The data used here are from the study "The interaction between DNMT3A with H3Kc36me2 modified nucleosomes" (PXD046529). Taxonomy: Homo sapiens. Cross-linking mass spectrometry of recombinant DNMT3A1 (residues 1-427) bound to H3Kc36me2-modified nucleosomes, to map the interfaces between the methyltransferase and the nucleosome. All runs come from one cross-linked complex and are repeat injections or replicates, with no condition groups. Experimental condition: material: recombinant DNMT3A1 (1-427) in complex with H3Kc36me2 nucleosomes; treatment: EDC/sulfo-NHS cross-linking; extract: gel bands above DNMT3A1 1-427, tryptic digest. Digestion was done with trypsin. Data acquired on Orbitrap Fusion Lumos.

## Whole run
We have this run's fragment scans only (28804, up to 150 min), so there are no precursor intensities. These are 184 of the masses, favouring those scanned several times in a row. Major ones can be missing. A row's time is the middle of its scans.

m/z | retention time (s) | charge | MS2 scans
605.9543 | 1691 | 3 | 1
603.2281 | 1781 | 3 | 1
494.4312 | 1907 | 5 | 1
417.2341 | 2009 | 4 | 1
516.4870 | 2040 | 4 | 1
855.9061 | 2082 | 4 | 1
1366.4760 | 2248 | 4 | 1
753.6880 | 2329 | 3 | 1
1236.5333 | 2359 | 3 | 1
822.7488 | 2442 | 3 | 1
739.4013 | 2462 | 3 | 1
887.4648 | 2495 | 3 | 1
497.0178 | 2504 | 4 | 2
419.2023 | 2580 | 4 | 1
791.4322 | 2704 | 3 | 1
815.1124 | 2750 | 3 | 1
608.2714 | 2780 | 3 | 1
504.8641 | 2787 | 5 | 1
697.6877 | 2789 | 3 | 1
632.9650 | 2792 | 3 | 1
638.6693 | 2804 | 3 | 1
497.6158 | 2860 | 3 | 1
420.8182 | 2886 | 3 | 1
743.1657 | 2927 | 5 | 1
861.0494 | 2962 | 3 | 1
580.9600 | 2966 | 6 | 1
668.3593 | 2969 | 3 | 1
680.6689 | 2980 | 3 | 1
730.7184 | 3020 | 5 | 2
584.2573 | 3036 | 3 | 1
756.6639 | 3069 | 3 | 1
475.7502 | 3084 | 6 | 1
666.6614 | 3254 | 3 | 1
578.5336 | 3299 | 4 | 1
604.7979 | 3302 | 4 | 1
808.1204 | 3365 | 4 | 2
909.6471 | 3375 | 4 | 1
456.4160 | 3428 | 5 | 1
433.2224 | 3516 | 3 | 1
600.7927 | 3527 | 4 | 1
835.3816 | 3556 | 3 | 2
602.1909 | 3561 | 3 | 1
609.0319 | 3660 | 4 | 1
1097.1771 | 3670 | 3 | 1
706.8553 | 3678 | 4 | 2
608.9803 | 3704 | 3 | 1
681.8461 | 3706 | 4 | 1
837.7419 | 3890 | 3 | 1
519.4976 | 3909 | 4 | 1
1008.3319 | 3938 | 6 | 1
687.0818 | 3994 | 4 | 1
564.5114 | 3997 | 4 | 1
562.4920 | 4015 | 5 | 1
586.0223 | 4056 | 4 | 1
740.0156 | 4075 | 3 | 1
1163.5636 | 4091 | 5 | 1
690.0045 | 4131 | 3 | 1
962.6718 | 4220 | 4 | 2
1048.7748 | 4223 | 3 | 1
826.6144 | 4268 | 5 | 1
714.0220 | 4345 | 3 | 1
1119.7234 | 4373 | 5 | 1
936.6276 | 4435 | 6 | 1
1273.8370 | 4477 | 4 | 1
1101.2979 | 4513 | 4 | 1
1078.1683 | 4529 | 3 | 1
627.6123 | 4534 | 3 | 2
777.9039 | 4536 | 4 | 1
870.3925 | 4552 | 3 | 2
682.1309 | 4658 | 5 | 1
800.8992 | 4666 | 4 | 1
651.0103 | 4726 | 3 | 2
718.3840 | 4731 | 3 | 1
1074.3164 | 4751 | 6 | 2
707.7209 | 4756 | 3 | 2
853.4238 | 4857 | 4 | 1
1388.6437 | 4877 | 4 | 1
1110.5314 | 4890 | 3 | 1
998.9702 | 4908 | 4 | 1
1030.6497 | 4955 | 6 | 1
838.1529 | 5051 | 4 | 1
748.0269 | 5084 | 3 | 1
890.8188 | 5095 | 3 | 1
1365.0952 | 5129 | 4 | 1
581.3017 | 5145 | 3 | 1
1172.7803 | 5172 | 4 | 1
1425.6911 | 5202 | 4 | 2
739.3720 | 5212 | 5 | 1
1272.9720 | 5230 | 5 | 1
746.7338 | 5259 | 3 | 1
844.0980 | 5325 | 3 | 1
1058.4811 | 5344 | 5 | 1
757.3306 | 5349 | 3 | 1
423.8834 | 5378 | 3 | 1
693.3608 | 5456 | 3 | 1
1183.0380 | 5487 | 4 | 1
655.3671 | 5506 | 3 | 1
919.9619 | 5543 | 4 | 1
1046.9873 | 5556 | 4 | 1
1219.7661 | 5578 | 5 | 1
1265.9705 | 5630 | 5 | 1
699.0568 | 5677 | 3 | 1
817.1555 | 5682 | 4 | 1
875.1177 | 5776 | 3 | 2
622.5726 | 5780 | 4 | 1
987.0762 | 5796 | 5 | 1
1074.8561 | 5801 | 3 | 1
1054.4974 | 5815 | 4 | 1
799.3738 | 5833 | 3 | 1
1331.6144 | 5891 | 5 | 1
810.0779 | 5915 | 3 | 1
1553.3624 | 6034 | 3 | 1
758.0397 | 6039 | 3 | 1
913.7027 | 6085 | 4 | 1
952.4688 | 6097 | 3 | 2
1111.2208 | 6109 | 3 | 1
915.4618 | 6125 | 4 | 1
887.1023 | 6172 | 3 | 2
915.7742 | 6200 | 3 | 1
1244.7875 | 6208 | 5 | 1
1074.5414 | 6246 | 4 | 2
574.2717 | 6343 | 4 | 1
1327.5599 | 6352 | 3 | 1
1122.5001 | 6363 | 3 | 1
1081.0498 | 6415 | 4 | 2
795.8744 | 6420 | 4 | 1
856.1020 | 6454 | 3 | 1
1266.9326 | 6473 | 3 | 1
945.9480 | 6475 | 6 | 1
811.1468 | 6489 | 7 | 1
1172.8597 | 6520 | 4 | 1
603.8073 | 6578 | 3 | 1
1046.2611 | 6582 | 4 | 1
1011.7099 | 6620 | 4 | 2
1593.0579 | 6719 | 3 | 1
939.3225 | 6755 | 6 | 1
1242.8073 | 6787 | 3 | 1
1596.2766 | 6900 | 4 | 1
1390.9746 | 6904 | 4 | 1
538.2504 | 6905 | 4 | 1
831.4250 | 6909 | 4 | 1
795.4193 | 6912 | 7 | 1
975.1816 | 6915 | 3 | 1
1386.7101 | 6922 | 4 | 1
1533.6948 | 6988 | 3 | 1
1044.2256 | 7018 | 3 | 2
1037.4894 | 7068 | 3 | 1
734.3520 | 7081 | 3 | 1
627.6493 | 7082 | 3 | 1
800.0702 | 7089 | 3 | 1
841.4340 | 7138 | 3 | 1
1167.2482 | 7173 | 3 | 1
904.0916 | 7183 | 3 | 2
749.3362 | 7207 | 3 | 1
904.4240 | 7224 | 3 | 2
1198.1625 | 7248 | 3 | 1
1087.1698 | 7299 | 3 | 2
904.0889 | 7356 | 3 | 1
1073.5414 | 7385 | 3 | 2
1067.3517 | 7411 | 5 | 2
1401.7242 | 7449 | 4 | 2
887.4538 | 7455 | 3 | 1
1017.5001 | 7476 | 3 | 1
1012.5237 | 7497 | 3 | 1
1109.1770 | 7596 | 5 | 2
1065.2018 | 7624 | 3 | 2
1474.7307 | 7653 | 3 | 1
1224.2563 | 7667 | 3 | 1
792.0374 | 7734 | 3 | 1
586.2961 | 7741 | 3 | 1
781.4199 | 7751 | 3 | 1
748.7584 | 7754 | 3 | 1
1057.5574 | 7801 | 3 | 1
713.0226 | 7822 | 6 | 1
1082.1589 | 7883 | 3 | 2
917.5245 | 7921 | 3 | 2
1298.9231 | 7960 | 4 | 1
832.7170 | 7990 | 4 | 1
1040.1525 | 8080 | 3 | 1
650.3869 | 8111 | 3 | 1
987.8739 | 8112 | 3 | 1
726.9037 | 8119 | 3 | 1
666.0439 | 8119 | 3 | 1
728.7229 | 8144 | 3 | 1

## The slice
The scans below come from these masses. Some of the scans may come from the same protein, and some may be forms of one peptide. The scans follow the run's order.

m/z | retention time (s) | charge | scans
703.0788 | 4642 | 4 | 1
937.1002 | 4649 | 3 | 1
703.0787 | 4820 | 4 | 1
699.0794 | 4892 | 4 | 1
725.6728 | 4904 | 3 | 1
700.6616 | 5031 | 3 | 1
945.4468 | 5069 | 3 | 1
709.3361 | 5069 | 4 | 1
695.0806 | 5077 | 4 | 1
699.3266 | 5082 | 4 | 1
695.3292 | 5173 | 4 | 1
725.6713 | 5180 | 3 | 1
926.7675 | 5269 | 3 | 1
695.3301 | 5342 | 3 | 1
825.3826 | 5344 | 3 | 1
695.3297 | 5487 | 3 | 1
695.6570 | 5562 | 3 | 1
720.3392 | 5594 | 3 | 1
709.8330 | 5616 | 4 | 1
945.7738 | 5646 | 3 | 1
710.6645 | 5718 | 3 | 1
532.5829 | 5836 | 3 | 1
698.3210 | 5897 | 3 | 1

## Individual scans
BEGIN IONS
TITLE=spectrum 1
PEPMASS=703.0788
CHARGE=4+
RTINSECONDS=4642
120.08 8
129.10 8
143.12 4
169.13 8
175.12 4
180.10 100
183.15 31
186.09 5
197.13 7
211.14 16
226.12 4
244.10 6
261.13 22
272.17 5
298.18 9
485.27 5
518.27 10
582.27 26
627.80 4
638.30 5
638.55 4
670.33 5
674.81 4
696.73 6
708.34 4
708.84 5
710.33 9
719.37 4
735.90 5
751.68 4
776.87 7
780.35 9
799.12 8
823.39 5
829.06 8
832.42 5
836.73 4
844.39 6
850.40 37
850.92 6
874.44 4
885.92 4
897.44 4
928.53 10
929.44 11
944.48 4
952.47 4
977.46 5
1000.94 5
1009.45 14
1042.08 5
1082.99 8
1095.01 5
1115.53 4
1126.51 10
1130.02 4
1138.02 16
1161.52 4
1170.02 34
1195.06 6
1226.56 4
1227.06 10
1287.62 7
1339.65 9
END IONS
Annotated peaks: immonium F at 120.08 | y1+ at 175.12 | b2-CH4SO+ at 197.13 | b2+ at 261.13 | int(PLS) at 298.18 | y4-CH4SO+ at 518.27 | y4+ at 582.27 | y22++++ at 674.81 | y11++ at 708.34 | y5+ at 710.33 | y12++ at 776.87 | y19+++ at 780.35 | y13++ at 850.40 | y14++ at 885.92 | y15-CH4SO++ at 897.44 | y15++ at 929.44 | y7+ at 952.47 | y16-CH4SO++ at 977.46 | y16-NH3++ at 1000.94 | y16++ at 1009.45 | y17++ at 1082.99 | y8+ at 1115.53 | y18++ at 1126.51 | y19-CH4SO++ at 1138.02 | y19-NH3++ at 1161.52 | y19++ at 1170.02 | y20++ at 1226.56 | y20++ isotope at 1227.06 | y10+ at 1287.62
Sequence: LM(ox)PLSSFC(cam)SAFHQATYNKQPM(ox)YR
Confidence: 99%
Alternatives: none
Source protein: DNA (cytosine-5)-methyltransferase 3A (DNMT3A, Q9Y6K1)

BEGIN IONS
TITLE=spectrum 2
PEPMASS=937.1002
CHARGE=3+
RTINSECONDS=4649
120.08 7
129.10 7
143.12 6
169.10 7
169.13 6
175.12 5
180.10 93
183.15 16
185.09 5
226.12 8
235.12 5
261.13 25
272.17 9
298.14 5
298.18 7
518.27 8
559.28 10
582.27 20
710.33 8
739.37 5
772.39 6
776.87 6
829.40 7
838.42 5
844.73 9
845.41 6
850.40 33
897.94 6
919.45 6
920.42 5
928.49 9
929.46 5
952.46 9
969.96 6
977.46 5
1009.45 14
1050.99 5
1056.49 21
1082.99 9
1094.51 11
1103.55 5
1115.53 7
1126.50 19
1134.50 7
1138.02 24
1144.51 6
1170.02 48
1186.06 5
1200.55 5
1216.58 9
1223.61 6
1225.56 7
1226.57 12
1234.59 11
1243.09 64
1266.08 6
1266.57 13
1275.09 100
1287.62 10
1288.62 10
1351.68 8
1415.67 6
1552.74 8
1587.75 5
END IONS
The same neutral mass as scan 1, at another charge and at about the same time. Shared peaks include that scan's y10+, y12++, y13++, y16++, y17++, y18++, y19++ and y20++.
Annotated peaks: immonium F at 120.08 | y1+ at 175.12 | int(QP) at 226.12 | b2+ at 261.13 | int(PLS) at 298.18 | y4-CH4SO+ at 518.27 | y4+ at 582.27 | y5+ at 710.33 | y12++ at 776.87 | y6+ at 838.42 | y13++ at 850.40 | b16-H2O++ at 920.42 | y7+ at 952.46 | y16-CH4SO++ at 977.46 | y16++ at 1009.45 | y17-CH4SO++ at 1050.99 | y17++ at 1082.99 | y8+ at 1115.53 | y18++ at 1126.50 | y19-CH4SO++ at 1138.02 | y19++ at 1170.02 | y9+ at 1216.58 | y10-CH4SO+ at 1223.61 | y20++ at 1226.57 | y21-CH4SO++ at 1243.09 | y21-H2O++ at 1266.08 | y21-NH3++ at 1266.57 | y21++ at 1275.09 | y10+ at 1287.62 | y10+ isotope at 1288.62 | y11-CH4SO+ at 1351.68 | y11+ at 1415.67 | y12+ at 1552.74
Sequence: LM(ox)PLSSFC(cam)SAFHQATYNKQPM(ox)YR
Confidence: 98%
Alternatives: none
Source protein: DNA (cytosine-5)-methyltransferase 3A (DNMT3A, Q9Y6K1)

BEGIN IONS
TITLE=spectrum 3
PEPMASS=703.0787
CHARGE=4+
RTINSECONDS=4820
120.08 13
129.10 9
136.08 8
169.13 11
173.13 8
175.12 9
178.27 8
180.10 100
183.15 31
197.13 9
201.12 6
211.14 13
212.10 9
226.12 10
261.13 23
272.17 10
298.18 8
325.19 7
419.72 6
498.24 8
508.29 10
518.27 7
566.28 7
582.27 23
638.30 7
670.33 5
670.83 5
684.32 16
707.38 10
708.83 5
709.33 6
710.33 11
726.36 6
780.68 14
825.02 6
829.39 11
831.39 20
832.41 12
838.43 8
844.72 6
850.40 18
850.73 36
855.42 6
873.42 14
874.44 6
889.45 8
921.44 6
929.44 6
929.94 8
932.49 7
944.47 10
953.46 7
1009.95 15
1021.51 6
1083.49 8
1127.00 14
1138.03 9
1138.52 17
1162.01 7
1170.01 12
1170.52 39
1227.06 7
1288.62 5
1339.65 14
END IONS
The same precursor as scan 1, but 3 min later. The peaks in common include that scan's b2+, y1+, y4+, y5+, y13++, y15++ and y19++.
Annotated peaks: immonium F at 120.08 | immonium Y at 136.08 | y1+ at 175.12 | b2-CH4SO+ at 197.13 | b2+ at 261.13 | y6++ at 419.72 | y4-CH4SO+ at 518.27 | y4+ at 582.27 | y5+ at 710.33 | y6+ at 838.43 | y13++ at 850.40 | y15++ at 929.44 | y15++ isotope at 929.94 | y19-CH4SO++ at 1138.03 | y19-CH4SO++ isotope at 1138.52 | y19++ at 1170.01
Sequence: LM(ox)PLSSFC(cam)SAFHQATYNKQPM(ox)YR
Confidence: 90%
Alternatives: none
Source protein: DNA (cytosine-5)-methyltransferase 3A (DNMT3A, Q9Y6K1)

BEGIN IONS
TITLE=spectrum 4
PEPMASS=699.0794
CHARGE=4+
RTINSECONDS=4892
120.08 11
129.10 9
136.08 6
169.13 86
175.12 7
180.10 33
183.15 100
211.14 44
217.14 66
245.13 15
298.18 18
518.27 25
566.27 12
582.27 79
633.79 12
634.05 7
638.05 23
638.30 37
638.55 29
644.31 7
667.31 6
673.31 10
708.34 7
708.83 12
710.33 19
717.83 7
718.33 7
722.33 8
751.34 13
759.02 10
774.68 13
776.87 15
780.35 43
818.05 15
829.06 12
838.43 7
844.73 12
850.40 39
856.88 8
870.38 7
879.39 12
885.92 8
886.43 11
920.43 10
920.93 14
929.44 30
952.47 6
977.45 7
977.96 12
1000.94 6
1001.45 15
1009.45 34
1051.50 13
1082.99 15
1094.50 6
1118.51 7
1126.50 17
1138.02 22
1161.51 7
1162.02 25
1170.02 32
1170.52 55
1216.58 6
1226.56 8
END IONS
Compared with scan 2, the neutral mass is about 15.99 Da lighter. Recurring here: that scan's y9+, y12++, y13++, y16++, y17++, y18++, y19++ and y20++. Shifted by that mass: that scan's b2+ to 245.13.
Annotated peaks: immonium F at 120.08 | immonium Y at 136.08 | y1+ at 175.12 | int(PL-CO) at 183.15 | int(PL) at 211.14 | a2+ at 217.14 | b2+ at 245.13 | int(PLS) at 298.18 | y4-CH4SO+ at 518.27 | y4+ at 582.27 | y21++++ at 638.05 | y21++++ isotope at 638.30 | y21++++ 2nd isotope at 638.55 | y10++ at 644.31 | y16+++ at 673.31 | y11++ at 708.34 | y5+ at 710.33 | y17+++ at 722.33 | y18+++ at 751.34 | y12++ at 776.87 | y19+++ at 780.35 | y20+++ at 818.05 | y6+ at 838.43 | y13++ at 850.40 | y14++ at 885.92 | y14++ isotope at 886.43 | y15-H2O++ at 920.43 | y15-NH3++ at 920.93 | y15++ at 929.44 | y7+ at 952.47 | y16-CH4SO++ at 977.45 | y16-CH4SO++ isotope at 977.96 | y16-NH3++ at 1000.94 | y16-NH3++ isotope at 1001.45 | y16++ at 1009.45 | y17++ at 1082.99 | b10+ at 1094.50 | y18++ at 1126.50 | y19-CH4SO++ at 1138.02 | y19-NH3++ at 1161.51 | y19++ at 1170.02 | y19++ isotope at 1170.52 | y9+ at 1216.58 | y20++ at 1226.56
Sequence: LMPLSSFC(cam)SAFHQATYNKQPM(ox)YR
Confidence: 98%
Alternatives: none
Source protein: DNA (cytosine-5)-methyltransferase 3A (DNMT3A, Q9Y6K1)

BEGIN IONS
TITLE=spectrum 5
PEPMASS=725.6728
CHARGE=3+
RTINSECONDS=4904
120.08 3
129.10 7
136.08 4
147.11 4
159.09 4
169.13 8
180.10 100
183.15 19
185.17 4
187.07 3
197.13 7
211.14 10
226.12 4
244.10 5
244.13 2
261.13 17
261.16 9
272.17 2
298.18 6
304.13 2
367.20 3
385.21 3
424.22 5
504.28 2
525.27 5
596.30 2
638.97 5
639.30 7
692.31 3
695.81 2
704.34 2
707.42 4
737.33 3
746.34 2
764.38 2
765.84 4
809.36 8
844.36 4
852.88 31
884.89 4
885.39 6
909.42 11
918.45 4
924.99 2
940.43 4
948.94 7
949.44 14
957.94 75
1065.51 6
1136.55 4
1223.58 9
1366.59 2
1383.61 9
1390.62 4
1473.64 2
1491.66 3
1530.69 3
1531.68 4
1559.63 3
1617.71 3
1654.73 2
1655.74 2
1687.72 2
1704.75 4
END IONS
Relative to scan 2, the neutral mass is about 634.28 Da lighter. Recurring here: scan 2's b2+. Moved by the same mass, divided by the ion's charge: scan 2's y12+ to 918.45 (y7+ here), y16++ to 692.31 (y11++ here), y17++ to 765.84 (y12++ here), y18++ to 809.36 (y13++ here), y19++ to 852.88 (y14++ here).
Annotated peaks: immonium F at 120.08 | y1-H2O+ at 129.10 | immonium Y at 136.08 | y1+ at 147.11 | int(PL-CO) at 183.15 | b2-CH4SO+ at 197.13 | int(PL) at 211.14 | y2-NH3+ at 244.13 | b2+ at 261.13 | y2+ at 261.16 | int(PLS) at 298.18 | int(PLSS) at 385.21 | y3+ at 424.22 | y4+ at 525.27 | y5+ at 596.30 | y16+++ at 638.97 | y16+++ isotope at 639.30 | y11++ at 692.31 | precursor-CH4SO+++ at 704.34 | y12++ at 765.84 | y13++ at 809.36 | y14-NH3++ at 844.36 | y14++ at 852.88 | y15++ at 909.42 | y7+ at 918.45 | y16-NH3++ at 949.44 | y8+ at 1065.51 | y9+ at 1136.55 | y10+ at 1223.58 | y11-NH3+ at 1366.59 | y11+ at 1383.61 | y12+ at 1530.69 | y13+ at 1617.71 | y14-NH3+ at 1687.72 | y14+ at 1704.75
Sequence: LM(ox)PLSSFC(cam)SAFH(cam)QATYNK
Confidence: 75%
Alternatives: none of these (25%)
Source protein: DNA (cytosine-5)-methyltransferase 3A (DNMT3A, Q9Y6K1), if the peptide is right

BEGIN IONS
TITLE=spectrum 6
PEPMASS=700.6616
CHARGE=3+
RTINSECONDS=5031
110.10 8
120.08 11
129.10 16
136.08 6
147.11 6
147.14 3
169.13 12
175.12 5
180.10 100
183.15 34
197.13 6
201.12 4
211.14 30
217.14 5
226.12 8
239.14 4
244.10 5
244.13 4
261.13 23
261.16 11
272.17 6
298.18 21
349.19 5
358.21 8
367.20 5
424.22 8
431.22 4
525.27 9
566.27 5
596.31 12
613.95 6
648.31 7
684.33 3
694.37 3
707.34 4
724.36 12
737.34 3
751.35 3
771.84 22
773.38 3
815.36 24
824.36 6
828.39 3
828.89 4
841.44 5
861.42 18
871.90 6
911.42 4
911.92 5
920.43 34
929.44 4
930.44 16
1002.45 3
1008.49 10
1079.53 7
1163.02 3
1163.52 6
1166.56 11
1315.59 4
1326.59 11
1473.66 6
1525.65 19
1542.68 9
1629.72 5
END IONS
Compared with scan 2, this peptide measures about 709.32 Da lighter. Recurring here: scan 2's b2+. Shifted by that mass, divided by the ion's charge: that scan's y18++ to 771.84 (y13++ here), y19++ to 815.36 (y14++ here), y20++ to 871.90 (y15++ here).
Annotated peaks: immonium F at 120.08 | y1-H2O+ at 129.10 | immonium Y at 136.08 | y1+ at 147.11 | int(PL-CO) at 183.15 | b2-CH4SO+ at 197.13 | int(LS) at 201.12 | int(PL) at 211.14 | y2-NH3+ at 244.13 | b2+ at 261.13 | y2+ at 261.16 | int(PLS) at 298.18 | int(PLSS(-h2o)) at 367.20 | y3+ at 424.22 | y7++ at 431.22 | y4+ at 525.27 | y5+ at 596.31 | y16+++ at 613.95 | y6-NH3+ at 707.34 | y6+ at 724.36 | y12++ at 737.34 | y13++ at 771.84 | y14++ at 815.36 | y7+ at 861.42 | y15++ at 871.90 | y16-NH3++ at 911.92 | y8+ at 1008.49 | y9+ at 1079.53 | y10+ at 1166.56 | y11+ at 1326.59 | y12+ at 1473.66 | y13-NH3+ at 1525.65 | y13+ at 1542.68 | y14+ at 1629.72
Sequence: LM(ox)PLSS(-h2o)FC(cam)SAFHQATYNK
Confidence: 90%
Alternatives: none
Source protein: DNA (cytosine-5)-methyltransferase 3A (DNMT3A, Q9Y6K1)

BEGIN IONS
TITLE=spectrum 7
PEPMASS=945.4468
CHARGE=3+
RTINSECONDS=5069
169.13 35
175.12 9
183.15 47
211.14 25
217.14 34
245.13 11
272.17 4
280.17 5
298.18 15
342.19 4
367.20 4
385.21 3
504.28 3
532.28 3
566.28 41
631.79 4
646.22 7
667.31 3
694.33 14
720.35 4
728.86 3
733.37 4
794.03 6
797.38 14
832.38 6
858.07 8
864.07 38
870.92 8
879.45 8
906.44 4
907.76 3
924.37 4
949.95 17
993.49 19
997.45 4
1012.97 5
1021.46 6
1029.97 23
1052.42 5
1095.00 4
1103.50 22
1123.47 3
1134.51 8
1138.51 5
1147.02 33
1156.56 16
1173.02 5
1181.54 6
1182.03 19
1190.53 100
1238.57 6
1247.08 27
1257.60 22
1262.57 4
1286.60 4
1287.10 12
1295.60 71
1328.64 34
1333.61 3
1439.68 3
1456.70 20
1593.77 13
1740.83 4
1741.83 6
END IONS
Against scan 4, this peptide measures about 41.03 Da heavier. Recurring here: that scan's b2+ and y1+. Shifted by that mass, divided by the ion's charge: scan 4's y6+ to 879.45, y7+ to 993.49, y9+ to 1257.60, y11++ to 728.86, y12++ to 797.38.
Annotated peaks: y1+ at 175.12 | int(PL-CO) at 183.15 | int(PL) at 211.14 | a2+ at 217.14 | b2+ at 245.13 | int(PLS-H2O) at 280.17 | int(PLS) at 298.18 | b3+ at 342.19 | int(PLSS) at 385.21 | int(PLSSF) at 532.28 | y4+ at 566.28 | y5+ at 694.33 | y11-NH3++ at 720.35 | y11++ at 728.86 | y12++ at 797.38 | y21+++ at 864.07 | y13++ at 870.92 | y6+ at 879.45 | y14++ at 906.44 | y22+++ at 907.76 | y15++ at 949.95 | y7+ at 993.49 | y16-NH3++ at 1021.46 | y16++ at 1029.97 | y17-NH3++ at 1095.00 | y17++ at 1103.50 | y18-NH3++ at 1138.51 | y18++ at 1147.02 | y8+ at 1156.56 | y19-H2O++ at 1181.54 | y19-NH3++ at 1182.03 | y19++ at 1190.53 | y20-NH3++ at 1238.57 | y20++ at 1247.08 | y9+ at 1257.60 | y21-H2O++ at 1286.60 | y21-NH3++ at 1287.10 | y21++ at 1295.60 | y10+ at 1328.64 | y11-NH3+ at 1439.68 | y11+ at 1456.70 | y12+ at 1593.77 | y13+ at 1740.83 | y13+ isotope at 1741.83
Sequence: LMPLSSFC(cam)SAFHQATYNK(cam)QPMYR
Confidence: 90%
Alternatives: none
Source protein: DNA (cytosine-5)-methyltransferase 3A (DNMT3A, Q9Y6K1)

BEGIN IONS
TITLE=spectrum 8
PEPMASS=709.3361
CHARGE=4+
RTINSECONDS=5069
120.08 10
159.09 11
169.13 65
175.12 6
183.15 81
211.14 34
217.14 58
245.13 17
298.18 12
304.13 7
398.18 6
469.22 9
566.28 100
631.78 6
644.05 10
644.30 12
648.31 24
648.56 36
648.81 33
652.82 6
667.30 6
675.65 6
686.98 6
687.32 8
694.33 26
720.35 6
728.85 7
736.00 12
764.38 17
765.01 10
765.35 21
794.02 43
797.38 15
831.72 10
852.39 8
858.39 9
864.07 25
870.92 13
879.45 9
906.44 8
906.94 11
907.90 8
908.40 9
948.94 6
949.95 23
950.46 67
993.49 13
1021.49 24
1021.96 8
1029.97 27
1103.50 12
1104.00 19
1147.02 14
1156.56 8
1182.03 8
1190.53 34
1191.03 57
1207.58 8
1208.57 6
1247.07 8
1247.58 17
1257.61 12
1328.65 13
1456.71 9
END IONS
Same neutral mass as scan 7, at another charge and at about the same time. Recurring here: that scan's y14++, y15++, y16++, y17++, y18++, y19++, y20++ and y21+++.
Annotated peaks: immonium F at 120.08 | y1+ at 175.12 | int(PL-CO) at 183.15 | int(PL) at 211.14 | a2+ at 217.14 | b2+ at 245.13 | int(PLS) at 298.18 | y3+ at 469.22 | y4+ at 566.28 | y21++++ at 648.31 | y21++++ isotope at 648.56 | y21++++ 2nd isotope at 648.81 | y16+++ at 686.98 | y16+++ isotope at 687.32 | y5+ at 694.33 | y11-NH3++ at 720.35 | y11++ at 728.85 | y17+++ at 736.00 | y18+++ at 765.01 | y18+++ isotope at 765.35 | y19+++ at 794.02 | y12++ at 797.38 | y20+++ at 831.72 | y21+++ at 864.07 | y13++ at 870.92 | y6+ at 879.45 | y14++ at 906.44 | y14++ isotope at 906.94 | y15++ at 949.95 | y7+ at 993.49 | y16++ at 1029.97 | y17++ at 1103.50 | y17++ isotope at 1104.00 | y18++ at 1147.02 | y8+ at 1156.56 | y19-NH3++ at 1182.03 | y19++ at 1190.53 | y19++ isotope at 1191.03 | y20++ at 1247.07 | y20++ isotope at 1247.58 | y9+ at 1257.61 | y10+ at 1328.65 | y11+ at 1456.71
Sequence: LMPLSSFC(cam)SAFHQATYNK(cam)QPMYR
Confidence: 90%
Alternatives: none
Source protein: DNA (cytosine-5)-methyltransferase 3A (DNMT3A, Q9Y6K1)

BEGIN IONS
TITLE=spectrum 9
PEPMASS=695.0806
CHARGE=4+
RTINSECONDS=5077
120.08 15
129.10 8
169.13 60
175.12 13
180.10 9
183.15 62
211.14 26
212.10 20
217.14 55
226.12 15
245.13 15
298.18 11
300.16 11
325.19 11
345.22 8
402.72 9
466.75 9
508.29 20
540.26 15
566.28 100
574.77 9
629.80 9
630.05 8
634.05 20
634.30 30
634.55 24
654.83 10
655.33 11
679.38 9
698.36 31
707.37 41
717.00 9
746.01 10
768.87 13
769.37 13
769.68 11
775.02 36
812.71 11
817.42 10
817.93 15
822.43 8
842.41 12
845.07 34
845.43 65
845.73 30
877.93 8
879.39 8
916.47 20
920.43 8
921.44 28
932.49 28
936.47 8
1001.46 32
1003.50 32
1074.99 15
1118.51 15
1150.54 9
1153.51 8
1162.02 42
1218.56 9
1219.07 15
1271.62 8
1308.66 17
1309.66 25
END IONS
Compared with scan 8, this peptide measures about 57.02 Da lighter. The peaks in common include that scan's b2+, y1+ and y4+. Shifted by that mass, divided by the ion's charge: scan 8's y6+ to 822.43, y7+ to 936.47, y10+ to 1271.62, y12++ to 768.87, y13++ to 842.41.
Annotated peaks: immonium F at 120.08 | y1+ at 175.12 | a2+ at 217.14 | b2+ at 245.13 | int(PLS) at 298.18 | y4+ at 566.28 | y21++++ at 634.05 | y21++++ isotope at 634.30 | y21++++ 2nd isotope at 634.55 | y17+++ at 717.00 | y18+++ at 746.01 | y12++ at 768.87 | y19+++ at 775.02 | y20+++ at 812.71 | y6+ at 822.43 | y13++ at 842.41 | y21+++ at 845.07 | y14++ at 877.93 | y15++ at 921.44 | y7+ at 936.47 | y16++ at 1001.46 | y17++ at 1074.99 | y18++ at 1118.51 | y19-NH3++ at 1153.51 | y19++ at 1162.02 | y20++ at 1218.56 | y20++ isotope at 1219.07 | y10+ at 1271.62
Sequence: LMPLSSFC(cam)SAFHQATYNKQPMYR
Confidence: 99%
Alternatives: none
Source protein: DNA (cytosine-5)-methyltransferase 3A (DNMT3A, Q9Y6K1)

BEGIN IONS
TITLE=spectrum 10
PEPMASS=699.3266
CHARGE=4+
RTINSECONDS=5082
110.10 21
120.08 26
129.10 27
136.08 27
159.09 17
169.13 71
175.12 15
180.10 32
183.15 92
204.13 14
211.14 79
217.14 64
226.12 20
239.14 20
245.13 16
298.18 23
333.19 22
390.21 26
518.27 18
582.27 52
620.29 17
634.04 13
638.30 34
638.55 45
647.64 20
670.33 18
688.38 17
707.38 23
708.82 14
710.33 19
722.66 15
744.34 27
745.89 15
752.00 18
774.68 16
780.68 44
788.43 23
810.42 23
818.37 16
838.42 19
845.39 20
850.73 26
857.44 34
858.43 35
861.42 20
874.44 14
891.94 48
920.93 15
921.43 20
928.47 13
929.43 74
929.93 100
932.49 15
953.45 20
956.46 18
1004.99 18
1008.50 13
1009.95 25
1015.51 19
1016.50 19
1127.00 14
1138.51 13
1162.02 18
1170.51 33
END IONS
Compared with scan 4, this peptide measures about 0.99 Da heavier. Shared peaks include scan 4's b2+, y1+, y4+, y5+ and y6+. Moved by the same mass, divided by the ion's charge: that scan's y7+ to 953.45, y15++ to 929.93, y16++ to 1009.95, y17+++ to 722.66, y18++ to 1127.00.
Annotated peaks: immonium F at 120.08 | immonium Y at 136.08 | y1+ at 175.12 | a2+ at 217.14 | b2+ at 245.13 | int(PLS) at 298.18 | y4-CH4SO+ at 518.27 | y4+ at 582.27 | y15+++ at 620.29 | y21++++ at 638.30 | y21++++ isotope at 638.55 | y5+ at 710.33 | y17+++ at 722.66 | y19+++ at 780.68 | y20+++ at 818.37 | y6+ at 838.42 | y21+++ at 850.73 | y15-H2O++ at 920.93 | b16++ at 921.43 | y15++ at 929.93 | y7+ at 953.45 | y16++ at 1009.95 | y18++ at 1127.00 | y19-CH4SO++ at 1138.51 | y19++ at 1170.51
Sequence: LMPLSSFC(cam)SAFHQATYN(deam)KQPM(ox)YR
Confidence: 95%
Alternatives: none
Source protein: DNA (cytosine-5)-methyltransferase 3A (DNMT3A, Q9Y6K1)

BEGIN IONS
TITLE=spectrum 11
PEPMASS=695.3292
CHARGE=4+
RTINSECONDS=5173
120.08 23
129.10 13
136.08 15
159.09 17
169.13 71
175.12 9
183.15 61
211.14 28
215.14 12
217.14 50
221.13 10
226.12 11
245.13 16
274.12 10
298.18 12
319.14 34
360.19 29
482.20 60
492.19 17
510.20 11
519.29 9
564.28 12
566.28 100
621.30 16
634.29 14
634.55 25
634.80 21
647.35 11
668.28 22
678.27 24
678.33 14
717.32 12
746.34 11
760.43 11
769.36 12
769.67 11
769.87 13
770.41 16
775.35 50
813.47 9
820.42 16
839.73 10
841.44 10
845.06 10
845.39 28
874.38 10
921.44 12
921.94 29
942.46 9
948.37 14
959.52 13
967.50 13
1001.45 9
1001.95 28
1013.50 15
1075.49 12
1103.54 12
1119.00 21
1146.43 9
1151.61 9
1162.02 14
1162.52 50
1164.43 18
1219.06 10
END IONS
Annotated peaks: immonium F at 120.08 | immonium Y at 136.08 | y1+ at 175.12 | a2+ at 217.14 | b2+ at 245.13 | int(PLS) at 298.18 | y4+ at 566.28 | y21++++ at 634.29 | y21++++ isotope at 634.55 | y21++++ 2nd isotope at 634.80 | y17+++ at 717.32 | y18+++ at 746.34 | y12++ at 769.36 | y19+++ at 775.35 | y21+++ at 845.39 | y15++ at 921.94 | y16++ at 1001.95 | y17++ at 1075.49 | y18++ at 1119.00 | y19++ at 1162.52 | y20++ at 1219.06
Sequence: LMPLSSFC(cam)SAFHQATYN(deam)KQPMYR
Confidence: 35%
Alternatives: LMPLSSFC(cam)SAFHQATYNKQ(deam)PMYR (30%); LMPLSSFC(cam)SAFHQ(deam)ATYNKQPMYR (25%); none of these (10%)
Too few site-determining ions to place the modification firmly.
Source protein: DNA (cytosine-5)-methyltransferase 3A (DNMT3A, Q9Y6K1)

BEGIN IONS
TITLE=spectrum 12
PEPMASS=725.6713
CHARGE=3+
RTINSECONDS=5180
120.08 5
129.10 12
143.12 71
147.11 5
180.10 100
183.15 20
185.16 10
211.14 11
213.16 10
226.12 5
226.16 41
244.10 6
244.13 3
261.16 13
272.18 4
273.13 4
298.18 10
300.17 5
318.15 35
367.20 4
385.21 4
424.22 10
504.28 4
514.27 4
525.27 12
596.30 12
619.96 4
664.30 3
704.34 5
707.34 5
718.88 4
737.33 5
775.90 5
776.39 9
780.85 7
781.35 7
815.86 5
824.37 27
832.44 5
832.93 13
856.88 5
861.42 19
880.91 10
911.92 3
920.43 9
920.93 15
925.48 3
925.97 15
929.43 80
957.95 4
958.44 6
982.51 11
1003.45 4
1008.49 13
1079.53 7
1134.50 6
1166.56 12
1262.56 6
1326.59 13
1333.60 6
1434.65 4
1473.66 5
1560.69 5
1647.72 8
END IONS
Compared with scan 6, this peptide measures about 75.03 Da heavier. Shared peaks include that scan's y5+, y7+, y8+, y9+, y10+, y11+, y12+ and y12++.
Annotated peaks: immonium F at 120.08 | y1-H2O+ at 129.10 | a1+ at 143.12 | y1+ at 147.11 | int(PL-CO) at 183.15 | int(PL) at 211.14 | y2-NH3+ at 244.13 | y2+ at 261.16 | int(PLS) at 298.18 | b2+ at 318.15 | int(PLSS) at 385.21 | y3+ at 424.22 | y4+ at 525.27 | y5+ at 596.30 | y16+++ at 619.96 | precursor-CH4SO+++ at 704.34 | y6-NH3+ at 707.34 | y12++ at 737.33 | y13++ at 780.85 | b13-H2O++ at 781.35 | y14-NH3++ at 815.86 | y14++ at 824.37 | y7+ at 861.42 | y15++ at 880.91 | y16-H2O++ at 920.43 | y16-NH3++ at 920.93 | y16++ at 929.43 | y8+ at 1008.49 | y9+ at 1079.53 | y10+ at 1166.56 | y11+ at 1326.59 | y12+ at 1473.66 | y13+ at 1560.69 | y14+ at 1647.72
Sequence: (cam)-LM(ox)PLSSFC(cam)SAFHQATYNK
Confidence: 85%
Alternatives: none of these (15%)
Source protein: DNA (cytosine-5)-methyltransferase 3A (DNMT3A, Q9Y6K1)

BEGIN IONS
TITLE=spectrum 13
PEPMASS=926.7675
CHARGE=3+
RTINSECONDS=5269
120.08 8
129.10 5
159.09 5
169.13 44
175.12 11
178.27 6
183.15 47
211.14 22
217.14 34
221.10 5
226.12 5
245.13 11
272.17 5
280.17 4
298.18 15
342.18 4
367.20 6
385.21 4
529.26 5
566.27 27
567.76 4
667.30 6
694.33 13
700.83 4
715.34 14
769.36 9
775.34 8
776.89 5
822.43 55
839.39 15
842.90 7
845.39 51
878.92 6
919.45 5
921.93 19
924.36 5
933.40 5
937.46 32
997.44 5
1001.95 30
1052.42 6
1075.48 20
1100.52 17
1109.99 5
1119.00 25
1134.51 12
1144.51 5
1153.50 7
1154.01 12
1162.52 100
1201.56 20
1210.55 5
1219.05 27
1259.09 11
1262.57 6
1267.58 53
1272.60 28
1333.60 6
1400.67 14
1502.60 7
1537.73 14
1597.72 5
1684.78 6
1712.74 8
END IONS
Relative to scan 9, the neutral mass is about 0.99 Da heavier. Shared peaks include scan 9's b2+, y1+, y4+ and y6+. Shifted by that mass, divided by the ion's charge: that scan's y7+ to 937.46, y10+ to 1272.60, y12++ to 769.36, y13++ to 842.90, y15++ to 921.93.
Annotated peaks: immonium F at 120.08 | y1+ at 175.12 | int(PL-CO) at 183.15 | int(PL) at 211.14 | a2+ at 217.14 | int(QP) at 226.12 | b2+ at 245.13 | int(PLS-H2O) at 280.17 | int(PLS) at 298.18 | b3+ at 342.18 | int(PLSS) at 385.21 | y4+ at 566.27 | y5+ at 694.33 | y11++ at 700.83 | y12++ at 769.36 | y6+ at 822.43 | y13++ at 842.90 | y21+++ at 845.39 | y15++ at 921.93 | y7+ at 937.46 | y16++ at 1001.95 | y17++ at 1075.48 | y8+ at 1100.52 | y18-H2O++ at 1109.99 | y18++ at 1119.00 | y19-H2O++ at 1153.50 | y19-NH3++ at 1154.01 | y19++ at 1162.52 | y9+ at 1201.56 | y20-NH3++ at 1210.55 | y20++ at 1219.05 | y21++ at 1267.58 | y10+ at 1272.60 | y11+ at 1400.67 | y12+ at 1537.73 | y13+ at 1684.78
Sequence: LMPLSSFC(cam)SAFHQATYN(deam)KQPMYR
Confidence: 99%
Alternatives: none
Source protein: DNA (cytosine-5)-methyltransferase 3A (DNMT3A, Q9Y6K1)

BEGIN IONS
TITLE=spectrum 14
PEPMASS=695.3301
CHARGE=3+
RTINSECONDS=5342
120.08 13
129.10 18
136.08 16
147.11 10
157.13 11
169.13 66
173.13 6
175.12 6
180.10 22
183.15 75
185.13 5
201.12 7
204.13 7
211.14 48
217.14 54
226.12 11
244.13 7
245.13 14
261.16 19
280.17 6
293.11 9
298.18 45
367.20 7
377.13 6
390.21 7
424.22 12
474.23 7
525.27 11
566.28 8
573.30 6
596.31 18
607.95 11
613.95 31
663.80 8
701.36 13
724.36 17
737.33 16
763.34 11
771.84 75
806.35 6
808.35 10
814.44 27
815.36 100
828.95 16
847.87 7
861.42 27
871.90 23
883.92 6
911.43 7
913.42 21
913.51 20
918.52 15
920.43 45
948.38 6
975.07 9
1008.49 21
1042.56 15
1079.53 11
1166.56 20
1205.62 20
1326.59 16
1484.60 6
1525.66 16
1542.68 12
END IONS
Against scan 6, the neutral mass is about 15.99 Da lighter. Shared peaks include that scan's y10+, y11+, y12++, y13+, y13++, y14++, y15++ and y16+++. Moved by the same mass: that scan's b2+ to 245.13.
Annotated peaks: immonium F at 120.08 | y1-H2O+ at 129.10 | immonium Y at 136.08 | y1+ at 147.11 | int(LS-CO) at 173.13 | int(PL-CO) at 183.15 | int(LS) at 201.12 | int(PL) at 211.14 | a2+ at 217.14 | y2-NH3+ at 244.13 | b2+ at 245.13 | y2+ at 261.16 | int(PLS-H2O) at 280.17 | int(PLS) at 298.18 | int(PLSS(-h2o)) at 367.20 | int(S(-h2o)FC(cam)) at 377.13 | y3+ at 424.22 | y4+ at 525.27 | y5+ at 596.31 | y16+++ at 613.95 | y11++ at 663.80 | y6+ at 724.36 | y12++ at 737.33 | y13-NH3++ at 763.34 | y13++ at 771.84 | y14-H2O++ at 806.35 | y14++ at 815.36 | y7+ at 861.42 | y15++ at 871.90 | y16-H2O++ at 911.43 | y16++ at 920.43 | y8+ at 1008.49 | y9+ at 1079.53 | y10+ at 1166.56 | y11+ at 1326.59 | y13-NH3+ at 1525.66 | y13+ at 1542.68
Sequence: LMPLSS(-h2o)FC(cam)SAFHQATYNK
Confidence: 90%
Alternatives: none
Source protein: DNA (cytosine-5)-methyltransferase 3A (DNMT3A, Q9Y6K1)

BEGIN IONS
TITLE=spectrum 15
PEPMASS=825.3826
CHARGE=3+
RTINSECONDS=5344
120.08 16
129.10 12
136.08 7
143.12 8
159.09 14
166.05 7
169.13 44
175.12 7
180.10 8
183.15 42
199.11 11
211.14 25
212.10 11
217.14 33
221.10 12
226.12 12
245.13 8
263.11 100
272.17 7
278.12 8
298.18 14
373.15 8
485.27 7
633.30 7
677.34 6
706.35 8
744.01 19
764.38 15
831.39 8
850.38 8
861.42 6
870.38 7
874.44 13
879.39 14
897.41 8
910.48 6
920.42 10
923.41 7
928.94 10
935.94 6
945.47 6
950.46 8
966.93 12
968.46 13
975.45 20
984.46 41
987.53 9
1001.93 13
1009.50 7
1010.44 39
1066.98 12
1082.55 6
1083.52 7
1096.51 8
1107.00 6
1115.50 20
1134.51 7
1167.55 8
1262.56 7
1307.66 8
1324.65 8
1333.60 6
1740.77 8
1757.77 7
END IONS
Against scan 4, the neutral mass is about 319.16 Da lighter. Shared peaks include that scan's b2+. Moved by the same mass, divided by the ion's charge: scan 4's y4+ to 263.11 (y2+ here), y7+ to 633.30 (y5+ here), y9+ to 897.41 (y7+ here), y17++ to 923.41 (y15++ here), y18++ to 966.93 (y16++ here).
Annotated peaks: immonium F at 120.08 | immonium Y at 136.08 | y1+ at 166.05 | int(PL-CO) at 183.15 | y2-CH4SO+ at 199.11 | int(PL) at 211.14 | a2+ at 217.14 | int(QP) at 226.12 | b2+ at 245.13 | y2+ at 263.11 | int(PLS) at 298.18 | y3-H2O+ at 373.15 | y5+ at 633.30 | y19+++ at 744.01 | y7-H2O+ at 879.39 | y7+ at 897.41 | y15++ at 923.41 | y16++ at 966.93 | y8+ at 968.46 | y17-NH3++ at 1001.93 | y17++ at 1010.44 | y18++ at 1066.98 | y9+ at 1096.51 | y19-NH3++ at 1107.00 | y19++ at 1115.50
Sequence: LMPLSSFC(cam)SAFHQATYNKQPM(ox)
Confidence: 98%
Alternatives: none
Source protein: DNA (cytosine-5)-methyltransferase 3A (DNMT3A, Q9Y6K1)

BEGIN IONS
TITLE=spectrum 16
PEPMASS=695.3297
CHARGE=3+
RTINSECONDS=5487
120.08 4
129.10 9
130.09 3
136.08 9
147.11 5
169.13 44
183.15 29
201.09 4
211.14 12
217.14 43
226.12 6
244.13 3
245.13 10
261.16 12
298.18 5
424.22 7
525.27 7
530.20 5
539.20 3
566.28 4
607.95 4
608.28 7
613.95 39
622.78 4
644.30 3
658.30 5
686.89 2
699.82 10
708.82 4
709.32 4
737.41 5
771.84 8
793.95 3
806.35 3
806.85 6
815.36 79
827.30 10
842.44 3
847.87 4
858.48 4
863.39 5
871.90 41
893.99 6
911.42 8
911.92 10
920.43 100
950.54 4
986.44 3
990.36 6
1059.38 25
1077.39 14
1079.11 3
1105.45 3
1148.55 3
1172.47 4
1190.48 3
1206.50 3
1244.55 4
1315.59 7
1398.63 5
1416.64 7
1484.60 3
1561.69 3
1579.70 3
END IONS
The same precursor as scan 14, but 2 min later. A modification may sit on another residue here, which would move the fragments between the two sites. Shared peaks include scan 14's y2+, y3+, y4+, y13++, y14++, y15++, y16++ and y16+++.
Annotated peaks: immonium F at 120.08 | y1-H2O+ at 129.10 | y1-NH3+ at 130.09 | immonium Y at 136.08 | y1+ at 147.11 | int(PL-CO) at 183.15 | int(PL) at 211.14 | a2+ at 217.14 | y2-NH3+ at 244.13 | b2+ at 245.13 | y2+ at 261.16 | int(PLS) at 298.18 | y3+ at 424.22 | y4+ at 525.27 | y16+++ at 613.95 | y13++ at 771.84 | y14-H2O++ at 806.35 | y14-NH3++ at 806.85 | y14++ at 815.36 | y15-NH3++ at 863.39 | y15++ at 871.90 | y16-H2O++ at 911.42 | y16-NH3++ at 911.92 | y16++ at 920.43 | y10+ at 1148.55
Sequence: LMPLSSFC(cam)S(-h2o)AFHQATYNK
Confidence: 55%
Alternatives: LMPLSS(-h2o)FC(cam)SAFHQATYNK (25%); none of these (20%)
Too few site-determining ions to place the modification firmly.
Source protein: DNA (cytosine-5)-methyltransferase 3A (DNMT3A, Q9Y6K1), if the peptide is right

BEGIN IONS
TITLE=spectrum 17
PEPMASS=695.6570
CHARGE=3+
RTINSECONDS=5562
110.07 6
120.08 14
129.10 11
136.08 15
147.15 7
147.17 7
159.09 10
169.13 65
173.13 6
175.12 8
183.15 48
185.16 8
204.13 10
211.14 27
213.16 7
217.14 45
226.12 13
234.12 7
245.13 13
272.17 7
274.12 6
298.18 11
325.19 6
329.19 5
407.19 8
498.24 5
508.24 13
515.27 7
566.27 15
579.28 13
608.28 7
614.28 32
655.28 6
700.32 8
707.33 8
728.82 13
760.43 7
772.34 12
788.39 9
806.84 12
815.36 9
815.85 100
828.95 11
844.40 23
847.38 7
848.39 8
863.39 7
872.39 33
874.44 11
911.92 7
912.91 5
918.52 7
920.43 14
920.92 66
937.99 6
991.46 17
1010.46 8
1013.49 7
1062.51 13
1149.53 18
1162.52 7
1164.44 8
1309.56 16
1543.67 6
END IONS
Compared with scan 14, the neutral mass is about 0.98 Da heavier. Shared peaks include that scan's b2+. Shifted by that mass, divided by the ion's charge: scan 14's y13+ to 1543.67, y13++ to 772.34, y14++ to 815.85, y15++ to 872.39, y16++ to 920.92.
Annotated peaks: immonium H at 110.07 | immonium F at 120.08 | y1-H2O+ at 129.10 | immonium Y at 136.08 | int(PL-CO) at 183.15 | int(PL) at 211.14 | a2+ at 217.14 | y2-H2O+ at 226.12 | b2+ at 245.13 | int(PLS) at 298.18 | y3+ at 407.19 | y4+ at 508.24 | y5+ at 579.28 | y16+++ at 614.28 | y11++ at 655.28 | y6+ at 707.33 | y12++ at 728.82 | y13++ at 772.34 | y14-H2O++ at 806.84 | y14++ at 815.85 | y7+ at 844.40 | y15-H2O++ at 863.39 | y15++ at 872.39 | y16-H2O++ at 911.92 | b16-NH3++ at 912.91 | y16++ at 920.92 | y8+ at 991.46 | y9+ at 1062.51 | y10+ at 1149.53 | y11+ at 1309.56 | y13+ at 1543.67
Sequence: LMPLSSFC(cam)SAFHQATYN(-nh3)K
Confidence: 75%
Alternatives: none of these (25%)
Source protein: DNA (cytosine-5)-methyltransferase 3A (DNMT3A, Q9Y6K1), if the peptide is right

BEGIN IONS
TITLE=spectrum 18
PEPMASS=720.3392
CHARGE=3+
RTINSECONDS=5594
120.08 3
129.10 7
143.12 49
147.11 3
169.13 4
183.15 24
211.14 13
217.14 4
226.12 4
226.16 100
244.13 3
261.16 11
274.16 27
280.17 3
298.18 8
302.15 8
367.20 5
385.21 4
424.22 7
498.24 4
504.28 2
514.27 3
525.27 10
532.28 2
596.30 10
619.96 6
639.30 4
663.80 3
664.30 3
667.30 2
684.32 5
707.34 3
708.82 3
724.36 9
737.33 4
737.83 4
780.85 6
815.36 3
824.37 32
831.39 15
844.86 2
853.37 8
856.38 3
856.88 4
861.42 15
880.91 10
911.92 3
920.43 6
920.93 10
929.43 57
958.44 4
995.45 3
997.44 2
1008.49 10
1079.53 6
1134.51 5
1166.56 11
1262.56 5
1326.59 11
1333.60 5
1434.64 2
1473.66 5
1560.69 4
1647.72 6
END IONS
Relative to scan 12, the neutral mass is about 16.00 Da lighter. Recurring here: that scan's y12++, y13+, y13++, y14+, y14++, y15++, y16++ and y16+++. Shifted by that mass: scan 12's b2+ to 302.15.
Annotated peaks: immonium F at 120.08 | y1-H2O+ at 129.10 | a1+ at 143.12 | y1+ at 147.11 | int(PL-CO) at 183.15 | int(PL) at 211.14 | y2-NH3+ at 244.13 | y2+ at 261.16 | a2+ at 274.16 | int(PLS-H2O) at 280.17 | int(PLS) at 298.18 | b2+ at 302.15 | int(PLSS) at 385.21 | y3+ at 424.22 | y4+ at 525.27 | int(PLSSF) at 532.28 | y5+ at 596.30 | y16+++ at 619.96 | y11++ at 663.80 | y11++ isotope at 664.30 | y6-NH3+ at 707.34 | y6+ at 724.36 | y12++ at 737.33 | y12++ isotope at 737.83 | y13++ at 780.85 | y14-H2O++ at 815.36 | y14++ at 824.37 | y7+ at 861.42 | y15++ at 880.91 | y16-H2O++ at 920.43 | y16-NH3++ at 920.93 | y16++ at 929.43 | y8+ at 1008.49 | y9+ at 1079.53 | y10+ at 1166.56 | y11+ at 1326.59 | y12+ at 1473.66 | y13+ at 1560.69 | y14+ at 1647.72
Sequence: (cam)-LMPLSSFC(cam)SAFHQATYNK
Confidence: 55%
Alternatives: LM(cam)PLSSFC(cam)SAFHQATYNK (15%); none of these (30%)
Too few site-determining ions to place the modification firmly.
Source protein: DNA (cytosine-5)-methyltransferase 3A (DNMT3A, Q9Y6K1), if the peptide is right

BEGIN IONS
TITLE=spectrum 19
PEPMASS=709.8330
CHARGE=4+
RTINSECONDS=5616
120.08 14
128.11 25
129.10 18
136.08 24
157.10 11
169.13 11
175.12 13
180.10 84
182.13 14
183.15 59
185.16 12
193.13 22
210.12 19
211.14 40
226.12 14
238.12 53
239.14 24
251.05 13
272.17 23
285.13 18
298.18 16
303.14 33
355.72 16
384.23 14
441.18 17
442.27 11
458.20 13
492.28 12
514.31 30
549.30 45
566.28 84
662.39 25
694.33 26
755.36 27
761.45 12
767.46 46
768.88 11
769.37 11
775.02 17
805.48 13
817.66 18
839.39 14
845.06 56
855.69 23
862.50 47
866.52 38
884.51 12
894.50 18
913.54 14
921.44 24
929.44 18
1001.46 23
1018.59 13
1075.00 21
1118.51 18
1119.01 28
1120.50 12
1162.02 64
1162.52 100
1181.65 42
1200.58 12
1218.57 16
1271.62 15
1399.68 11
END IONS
Relative to scan 7, this peptide measures about 1.98 Da heavier. Recurring here: scan 7's y1+, y4+ and y5+.
Annotated peaks: immonium F at 120.08 | a1+ at 129.10 | immonium Y at 136.08 | b1+ at 157.10 | y1+ at 175.12 | int(PLS) at 298.18 | y4+ at 566.28 | y5+ at 694.33 | y12++ at 768.88 | y12++ isotope at 769.37 | y19+++ at 775.02 | y21+++ at 845.06 | y15++ at 921.44 | y16++ at 1001.46 | y17++ at 1075.00 | y18++ at 1118.51 | y18++ isotope at 1119.01 | y19++ at 1162.02 | y19++ isotope at 1162.52 | y9+ at 1200.58 | y20++ at 1218.57 | y10+ at 1271.62 | y11+ at 1399.68
Sequence: (carb)-LM(ox)PLSSFC(cam)SAFHQATYNKQPMYR
Confidence: 75%
Alternatives: (carb)-LMP(ox)LSSFC(cam)SAFHQATYNKQPMYR (5%); none of these (20%)
Too few site-determining ions to place the modification firmly.
Source protein: DNA (cytosine-5)-methyltransferase 3A (DNMT3A, Q9Y6K1), if the peptide is right

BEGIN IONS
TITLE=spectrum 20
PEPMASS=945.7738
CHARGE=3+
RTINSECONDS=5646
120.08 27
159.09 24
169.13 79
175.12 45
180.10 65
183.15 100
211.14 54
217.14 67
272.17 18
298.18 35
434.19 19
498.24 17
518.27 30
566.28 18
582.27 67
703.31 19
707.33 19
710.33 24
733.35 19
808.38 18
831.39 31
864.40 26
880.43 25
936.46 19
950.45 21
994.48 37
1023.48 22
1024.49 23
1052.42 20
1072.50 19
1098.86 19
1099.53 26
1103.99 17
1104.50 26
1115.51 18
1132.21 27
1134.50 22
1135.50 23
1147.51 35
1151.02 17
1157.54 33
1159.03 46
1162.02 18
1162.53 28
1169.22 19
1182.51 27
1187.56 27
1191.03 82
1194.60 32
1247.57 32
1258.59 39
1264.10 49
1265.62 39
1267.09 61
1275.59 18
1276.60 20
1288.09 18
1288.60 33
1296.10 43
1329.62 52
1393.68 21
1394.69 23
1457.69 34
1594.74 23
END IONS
Against scan 1, the neutral mass is about 26.01 Da heavier. Shared peaks include that scan's y1+, y4+ and y5+.
Annotated peaks: immonium F at 120.08 | y1+ at 175.12 | a2+ at 217.14 | int(PLS) at 298.18 | y4-CH4SO+ at 518.27 | y4+ at 582.27 | y5+ at 710.33 | y21+++ at 864.40 | y6+ at 880.43 | y15++ at 950.45 | y7+ at 994.48 | y17++ at 1103.99 | y18-CH4SO++ at 1115.51 | y18++ at 1147.51 | y8+ at 1157.54 | y19-CH4SO++ at 1159.03 | y19-NH3++ at 1182.51 | y19++ at 1191.03 | y9-CH4SO+ at 1194.60 | y20++ at 1247.57 | y9+ at 1258.59 | y21-CH4SO++ at 1264.10 | y10-CH4SO+ at 1265.62 | y21++ at 1296.10 | y10+ at 1329.62 | y11-CH4SO+ at 1393.68 | y11-CH4SO+ isotope at 1394.69 | y11+ at 1457.69 | y12+ at 1594.74
Sequence: LMPLSSFC(cam)SAFHQATYNK(ac)QPM(ox)YR
Confidence: 85%
Alternatives: none of these (15%)
Source protein: DNA (cytosine-5)-methyltransferase 3A (DNMT3A, Q9Y6K1)

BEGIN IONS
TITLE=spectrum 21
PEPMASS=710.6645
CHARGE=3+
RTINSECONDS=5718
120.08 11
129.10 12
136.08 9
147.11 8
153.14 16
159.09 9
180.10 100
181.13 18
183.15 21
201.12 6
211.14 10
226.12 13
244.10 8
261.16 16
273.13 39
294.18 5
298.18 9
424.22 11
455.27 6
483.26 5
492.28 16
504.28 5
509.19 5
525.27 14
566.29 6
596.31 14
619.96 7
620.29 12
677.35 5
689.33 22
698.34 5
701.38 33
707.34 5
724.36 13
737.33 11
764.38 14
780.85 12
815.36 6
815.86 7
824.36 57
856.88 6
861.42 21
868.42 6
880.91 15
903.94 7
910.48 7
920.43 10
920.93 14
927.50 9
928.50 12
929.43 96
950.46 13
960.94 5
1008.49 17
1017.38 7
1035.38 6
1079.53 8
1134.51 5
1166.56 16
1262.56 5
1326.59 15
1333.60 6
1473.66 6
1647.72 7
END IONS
Compared with scan 12, this peptide measures about 45.02 Da lighter. Recurring here: that scan's y12+, y12++, y13++, y14+, y14++, y15++, y16++ and y16+++. Moved by the same mass: scan 12's b2+ to 273.13.
Annotated peaks: immonium F at 120.08 | y1-H2O+ at 129.10 | immonium Y at 136.08 | y1+ at 147.11 | int(PL-CO) at 183.15 | int(LS) at 201.12 | int(PL) at 211.14 | y2+ at 261.16 | b2+ at 273.13 | int(PLS) at 298.18 | y3+ at 424.22 | a4+ at 455.27 | b4+ at 483.26 | y4+ at 525.27 | y5+ at 596.31 | y16+++ at 619.96 | y16+++ isotope at 620.29 | y6-NH3+ at 707.34 | y6+ at 724.36 | y12++ at 737.33 | y13++ at 780.85 | y14-H2O++ at 815.36 | y14-NH3++ at 815.86 | y14++ at 824.36 | y7+ at 861.42 | y15++ at 880.91 | y16-H2O++ at 920.43 | y16-NH3++ at 920.93 | y16++ at 929.43 | y8+ at 1008.49 | y9+ at 1079.53 | y10+ at 1166.56 | y11+ at 1326.59 | y12+ at 1473.66 | y14+ at 1647.72
Sequence: (fo)-LMPLSSFC(cam)SAFHQATYNK
Confidence: 75%
Alternatives: none of these (25%)
Source protein: DNA (cytosine-5)-methyltransferase 3A (DNMT3A, Q9Y6K1), if the peptide is right

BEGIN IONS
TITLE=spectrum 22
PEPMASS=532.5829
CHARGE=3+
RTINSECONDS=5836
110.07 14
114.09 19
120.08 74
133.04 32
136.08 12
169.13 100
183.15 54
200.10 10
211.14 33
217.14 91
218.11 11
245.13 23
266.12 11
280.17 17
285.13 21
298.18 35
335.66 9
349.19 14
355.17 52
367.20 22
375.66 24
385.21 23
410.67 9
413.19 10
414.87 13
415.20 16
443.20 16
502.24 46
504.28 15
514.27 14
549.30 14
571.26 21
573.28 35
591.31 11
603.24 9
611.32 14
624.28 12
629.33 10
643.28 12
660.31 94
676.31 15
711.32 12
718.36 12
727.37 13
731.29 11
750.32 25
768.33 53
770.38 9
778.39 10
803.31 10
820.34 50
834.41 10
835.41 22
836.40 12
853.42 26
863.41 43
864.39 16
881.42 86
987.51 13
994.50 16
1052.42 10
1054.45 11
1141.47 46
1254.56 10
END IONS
Relative to scan 8, this peptide measures about 1238.59 Da lighter. Recurring here: that scan's b2+. Shifted by that mass, divided by the ion's charge: that scan's y11+ to 218.11 (y2+ here), y16++ to 410.67 (y7++ here).
Annotated peaks: immonium H at 110.07 | immonium F at 120.08 | immonium C(cam) at 133.04 | y2-H2O+ at 200.10 | a2+ at 217.14 | y2+ at 218.11 | b2+ at 245.13 | int(PLS-H2O) at 280.17 | int(PLS) at 298.18 | y3+ at 355.17 | int(PLSS) at 385.21 | y7++ at 410.67 | int(FHQ) at 413.19 | int(SAFH) at 443.20 | y4+ at 502.24 | y5+ at 573.28 | b6-H2O+ at 611.32 | b6+ at 629.33 | y6-NH3+ at 643.28 | y6+ at 660.31 | y12++ at 676.31 | y7-NH3+ at 803.31 | y7+ at 820.34 | y9+ at 1054.45 | y10+ at 1141.47 | y11+ at 1254.56
Sequence: LMPLSSFC(cam)SAFHQA
Confidence: 99%
Alternatives: none
Source protein: DNA (cytosine-5)-methyltransferase 3A (DNMT3A, Q9Y6K1)

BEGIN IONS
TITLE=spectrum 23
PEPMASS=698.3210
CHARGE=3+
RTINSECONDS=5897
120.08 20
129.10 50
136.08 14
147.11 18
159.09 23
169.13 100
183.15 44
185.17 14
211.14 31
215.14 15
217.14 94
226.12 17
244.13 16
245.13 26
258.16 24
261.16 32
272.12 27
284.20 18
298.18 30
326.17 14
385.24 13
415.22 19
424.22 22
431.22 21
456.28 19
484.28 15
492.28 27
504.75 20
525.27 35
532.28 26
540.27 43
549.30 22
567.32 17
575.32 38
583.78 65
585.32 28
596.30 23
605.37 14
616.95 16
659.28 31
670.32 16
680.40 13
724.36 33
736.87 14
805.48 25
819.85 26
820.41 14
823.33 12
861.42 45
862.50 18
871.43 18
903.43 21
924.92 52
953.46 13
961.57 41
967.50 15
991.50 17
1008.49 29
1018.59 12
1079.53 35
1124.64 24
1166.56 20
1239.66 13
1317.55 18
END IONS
Relative to scan 14, this peptide measures about 8.97 Da heavier. The peaks in common include scan 14's y3+, y4+, y5+, y6+, y7+, y8+, y9+ and y10+. Moved by the same mass, divided by the ion's charge: scan 14's y14++ to 819.85, y16++ to 924.92, y16+++ to 616.95.
Annotated peaks: immonium F at 120.08 | y1-H2O+ at 129.10 | immonium Y at 136.08 | y1+ at 147.11 | int(PL-CO) at 183.15 | int(PL) at 211.14 | a2+ at 217.14 | y2-NH3+ at 244.13 | b2+ at 245.13 | y2+ at 261.16 | int(PLS) at 298.18 | y3+ at 424.22 | y7++ at 431.22 | y8++ at 504.75 | y4+ at 525.27 | int(PLSSF) at 532.28 | y9++ at 540.27 | y10++ at 583.78 | y5+ at 596.30 | y16+++ at 616.95 | y11++ at 659.28 | y6+ at 724.36 | y14++ at 819.85 | y7+ at 861.42 | y16++ at 924.92 | y8+ at 1008.49 | y9+ at 1079.53 | y10+ at 1166.56 | y11+ at 1317.55
Sequence: LMPLSSFC(triox)SAFHQATYNK
Confidence: 90%
Alternatives: none
Source protein: DNA (cytosine-5)-methyltransferase 3A (DNMT3A, Q9Y6K1)

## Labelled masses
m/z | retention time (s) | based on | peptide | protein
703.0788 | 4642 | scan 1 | LM(ox)PLSSFC(cam)SAFHQATYNKQPM(ox)YR | DNMT3A
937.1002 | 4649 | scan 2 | LM(ox)PLSSFC(cam)SAFHQATYNKQPM(ox)YR | DNMT3A
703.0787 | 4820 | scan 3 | LM(ox)PLSSFC(cam)SAFHQATYNKQPM(ox)YR | DNMT3A
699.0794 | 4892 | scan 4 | LMPLSSFC(cam)SAFHQATYNKQPM(ox)YR | DNMT3A
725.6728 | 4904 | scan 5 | LM(ox)PLSSFC(cam)SAFH(cam)QATYNK (uncertain) | DNMT3A, if the peptide is right
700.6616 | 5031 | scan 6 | LM(ox)PLSS(-h2o)FC(cam)SAFHQATYNK | DNMT3A
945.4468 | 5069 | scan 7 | LMPLSSFC(cam)SAFHQATYNK(cam)QPMYR | DNMT3A
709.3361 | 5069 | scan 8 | LMPLSSFC(cam)SAFHQATYNK(cam)QPMYR | DNMT3A
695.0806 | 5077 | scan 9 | LMPLSSFC(cam)SAFHQATYNKQPMYR | DNMT3A
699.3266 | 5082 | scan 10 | LMPLSSFC(cam)SAFHQATYN(deam)KQPM(ox)YR | DNMT3A
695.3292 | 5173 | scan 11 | LMPLSSFC(cam)SAFHQATYN(deam)KQPMYR (site uncertain) | DNMT3A
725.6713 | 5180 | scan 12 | (cam)-LM(ox)PLSSFC(cam)SAFHQATYNK | DNMT3A
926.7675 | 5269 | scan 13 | LMPLSSFC(cam)SAFHQATYN(deam)KQPMYR | DNMT3A
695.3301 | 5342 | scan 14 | LMPLSS(-h2o)FC(cam)SAFHQATYNK | DNMT3A
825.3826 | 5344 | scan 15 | LMPLSSFC(cam)SAFHQATYNKQPM(ox) | DNMT3A
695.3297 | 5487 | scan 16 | LMPLSSFC(cam)S(-h2o)AFHQATYNK (uncertain) | DNMT3A, if the peptide is right
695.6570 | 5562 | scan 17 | LMPLSSFC(cam)SAFHQATYN(-nh3)K (uncertain) | DNMT3A, if the peptide is right
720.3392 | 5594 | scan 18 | (cam)-LMPLSSFC(cam)SAFHQATYNK (uncertain) | DNMT3A, if the peptide is right
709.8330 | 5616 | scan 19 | (carb)-LM(ox)PLSSFC(cam)SAFHQATYNKQPMYR (uncertain) | DNMT3A, if the peptide is right
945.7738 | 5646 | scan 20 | LMPLSSFC(cam)SAFHQATYNK(ac)QPM(ox)YR | DNMT3A
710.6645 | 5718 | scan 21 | (fo)-LMPLSSFC(cam)SAFHQATYNK (uncertain) | DNMT3A, if the peptide is right
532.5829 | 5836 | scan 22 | LMPLSSFC(cam)SAFHQA | DNMT3A
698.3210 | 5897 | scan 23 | LMPLSSFC(triox)SAFHQATYNK | DNMT3A

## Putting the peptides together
- Scans 1, 2, 3, 4, 6, 7, 8, 9, 10, 11, 12, 13, 14, 15, 20, 22 and 23: 4 peptides of DNA (cytosine-5)-methyltransferase 3A (DNMT3A, Q9Y6K1). These scans cover residues 344-366 of its 912 residues. Scans 5, 16, 17, 18, 19 and 21 may belong here too.